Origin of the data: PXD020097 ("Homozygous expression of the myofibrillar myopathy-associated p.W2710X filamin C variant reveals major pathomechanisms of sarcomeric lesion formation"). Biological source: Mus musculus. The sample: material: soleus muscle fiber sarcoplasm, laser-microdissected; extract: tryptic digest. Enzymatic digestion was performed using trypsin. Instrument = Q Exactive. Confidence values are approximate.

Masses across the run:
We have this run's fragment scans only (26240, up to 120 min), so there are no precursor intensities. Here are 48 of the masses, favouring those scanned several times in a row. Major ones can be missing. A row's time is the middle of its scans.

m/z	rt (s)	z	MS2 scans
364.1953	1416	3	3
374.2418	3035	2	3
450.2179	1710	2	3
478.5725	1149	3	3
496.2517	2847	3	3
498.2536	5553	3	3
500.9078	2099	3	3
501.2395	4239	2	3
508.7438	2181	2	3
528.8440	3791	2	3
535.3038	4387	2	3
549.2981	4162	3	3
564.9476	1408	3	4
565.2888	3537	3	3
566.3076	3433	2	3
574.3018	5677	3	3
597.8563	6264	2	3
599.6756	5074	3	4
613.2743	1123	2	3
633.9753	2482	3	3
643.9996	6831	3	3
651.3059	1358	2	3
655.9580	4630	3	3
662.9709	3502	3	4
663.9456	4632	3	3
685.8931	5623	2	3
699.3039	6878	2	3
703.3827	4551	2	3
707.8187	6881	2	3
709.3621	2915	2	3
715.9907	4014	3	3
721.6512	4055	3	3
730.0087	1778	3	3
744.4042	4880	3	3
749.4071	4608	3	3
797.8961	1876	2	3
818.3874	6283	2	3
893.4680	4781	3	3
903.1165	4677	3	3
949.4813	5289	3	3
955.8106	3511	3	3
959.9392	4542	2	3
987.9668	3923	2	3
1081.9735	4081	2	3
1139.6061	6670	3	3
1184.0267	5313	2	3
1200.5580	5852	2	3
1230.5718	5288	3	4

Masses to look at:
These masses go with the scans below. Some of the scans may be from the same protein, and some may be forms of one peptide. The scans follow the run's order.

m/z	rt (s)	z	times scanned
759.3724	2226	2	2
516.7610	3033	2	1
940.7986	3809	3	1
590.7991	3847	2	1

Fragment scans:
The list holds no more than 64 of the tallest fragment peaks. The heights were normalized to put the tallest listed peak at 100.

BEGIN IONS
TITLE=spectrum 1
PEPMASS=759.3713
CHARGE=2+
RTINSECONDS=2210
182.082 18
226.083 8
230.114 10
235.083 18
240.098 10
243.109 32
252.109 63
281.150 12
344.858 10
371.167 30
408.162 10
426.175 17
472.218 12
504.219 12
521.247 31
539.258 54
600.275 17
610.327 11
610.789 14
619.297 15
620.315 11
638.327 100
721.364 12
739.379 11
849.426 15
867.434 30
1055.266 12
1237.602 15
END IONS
Peak assignments:
- y1+, 182.08
- int. TQ, 230.11
- b2-NH3+, 235.08
- int. QN, 243.11
- b2+, 252.11
- y2+, 281.15
- int. QQN, 371.17
- b4-H2O+, 408.16
- b4+, 426.18
- int. TQQN, 472.22
- b5-H2O+, 521.25
- b5+, 539.26
- b11-NH3++, 610.79
- b11++, 619.30
- b6-H2O+, 620.32
- b6+, 638.33
- b7-H2O+, 721.36
- b7+, 739.38
- b8-H2O+, 849.43
- b8+, 867.43
- b11+, 1237.60
Call: NHSSLVTQQNQVY (confidence 0.99)

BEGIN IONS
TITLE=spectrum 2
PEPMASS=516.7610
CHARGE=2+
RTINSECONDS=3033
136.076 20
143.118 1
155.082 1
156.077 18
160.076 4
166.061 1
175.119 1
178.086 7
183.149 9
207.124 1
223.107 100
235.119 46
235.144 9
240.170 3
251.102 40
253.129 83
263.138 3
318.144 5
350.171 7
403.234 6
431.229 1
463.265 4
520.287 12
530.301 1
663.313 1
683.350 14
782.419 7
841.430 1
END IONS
Peak assignments:
- Y immonium, 136.08
- int. GP, 155.08
- y1+, 156.08
- a2+, 223.11
- y2-H2O+, 235.12
- int. YV-CO, 235.14
- b2+, 251.10
- y2+, 253.13
- int. YV, 263.14
- int. YGP, 318.14
- b3+, 350.17
- int. YGPI, 431.23
- y4+, 463.27
- y5+, 520.29
- y6+, 683.35
- y7+, 782.42
Call: SYVYGPIPH (confidence 0.99)

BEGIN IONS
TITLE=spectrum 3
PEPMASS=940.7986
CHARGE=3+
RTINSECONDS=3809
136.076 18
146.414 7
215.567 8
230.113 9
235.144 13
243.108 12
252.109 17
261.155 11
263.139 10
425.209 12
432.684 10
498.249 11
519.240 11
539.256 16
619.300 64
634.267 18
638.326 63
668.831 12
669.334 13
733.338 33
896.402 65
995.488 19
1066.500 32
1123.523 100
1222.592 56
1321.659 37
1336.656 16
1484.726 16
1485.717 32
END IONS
Relative to scan 1, the neutral mass is about 1302.65 Da heavier. The peaks in common include that scan's b2+, b5+, b6+ and b11++. Moved by the same mass: scan 1's y1+ to 1484.73 (y13+ here).
Peak assignments:
- Y immonium, 136.08
- int. TQ, 230.11
- int. VY-CO, 235.14
- int. QN, 243.11
- b2+, 252.11
- y2+, 261.16
- int. VY, 263.14
- b8-H2O++, 425.21
- b9++, 498.25
- y4+, 519.24
- b5+, 539.26
- b11++, 619.30
- y5+, 634.27
- b6+, 638.33
- b12++, 668.83
- b12++ isotope, 669.33
- y6+, 733.34
- y7+, 896.40
- b9+, 995.49
- y9+, 1066.50
- y10+, 1123.52
- y11+, 1222.59
- y12+, 1321.66
- b12+, 1336.66
- y13+, 1484.73
Call: NHSSLVTQQNQVYVVGGLYVDEENK (confidence 0.99)

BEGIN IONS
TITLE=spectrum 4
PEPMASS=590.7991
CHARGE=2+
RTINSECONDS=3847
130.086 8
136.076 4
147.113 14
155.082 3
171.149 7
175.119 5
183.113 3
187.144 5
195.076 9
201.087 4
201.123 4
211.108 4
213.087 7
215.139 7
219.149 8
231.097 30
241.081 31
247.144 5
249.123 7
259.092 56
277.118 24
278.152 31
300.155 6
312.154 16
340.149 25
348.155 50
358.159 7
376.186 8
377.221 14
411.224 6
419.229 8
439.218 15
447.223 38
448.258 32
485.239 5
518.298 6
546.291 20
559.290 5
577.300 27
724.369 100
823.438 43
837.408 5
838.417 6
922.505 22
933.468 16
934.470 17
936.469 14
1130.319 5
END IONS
Peak assignments:
- y1-NH3+, 130.09
- y1+, 147.11
- int. EA, 201.09
- int. VF-CO, 219.15
- a2+, 231.10
- b2-H2O+, 241.08
- int. VF, 247.14
- int. FE-CO, 249.12
- b2+, 259.09
- int. FE, 277.12
- y2+, 278.15
- int. EAV, 300.16
- b3-H2O+, 340.15
- int. FEA, 348.16
- b3+, 358.16
- int. VFE, 376.19
- y3+, 377.22
- b4-H2O+, 439.22
- int. VFEA, 447.22
- y4+, 448.26
- y5-H2O+, 559.29
- y5+, 577.30
- y6+, 724.37
- y7+, 823.44
- y8+, 922.51
Call: EEVVFEAVMK (confidence 0.99)

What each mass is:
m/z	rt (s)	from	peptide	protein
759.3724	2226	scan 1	NHSSLVTQQNQVY	Klhl41
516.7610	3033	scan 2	SYVYGPIPH	Cox4i1
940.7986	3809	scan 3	NHSSLVTQQNQVYVVGGLYVDEENK	Klhl41
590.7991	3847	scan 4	EEVVFEAVMK	Klhl41

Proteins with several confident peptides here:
- Scans 1, 3 and 4: 3 peptides of Kelch-like protein 41 (Klhl41, A2AUC9). These scans cover residues 193-202 and 336-360 of its 606 residues.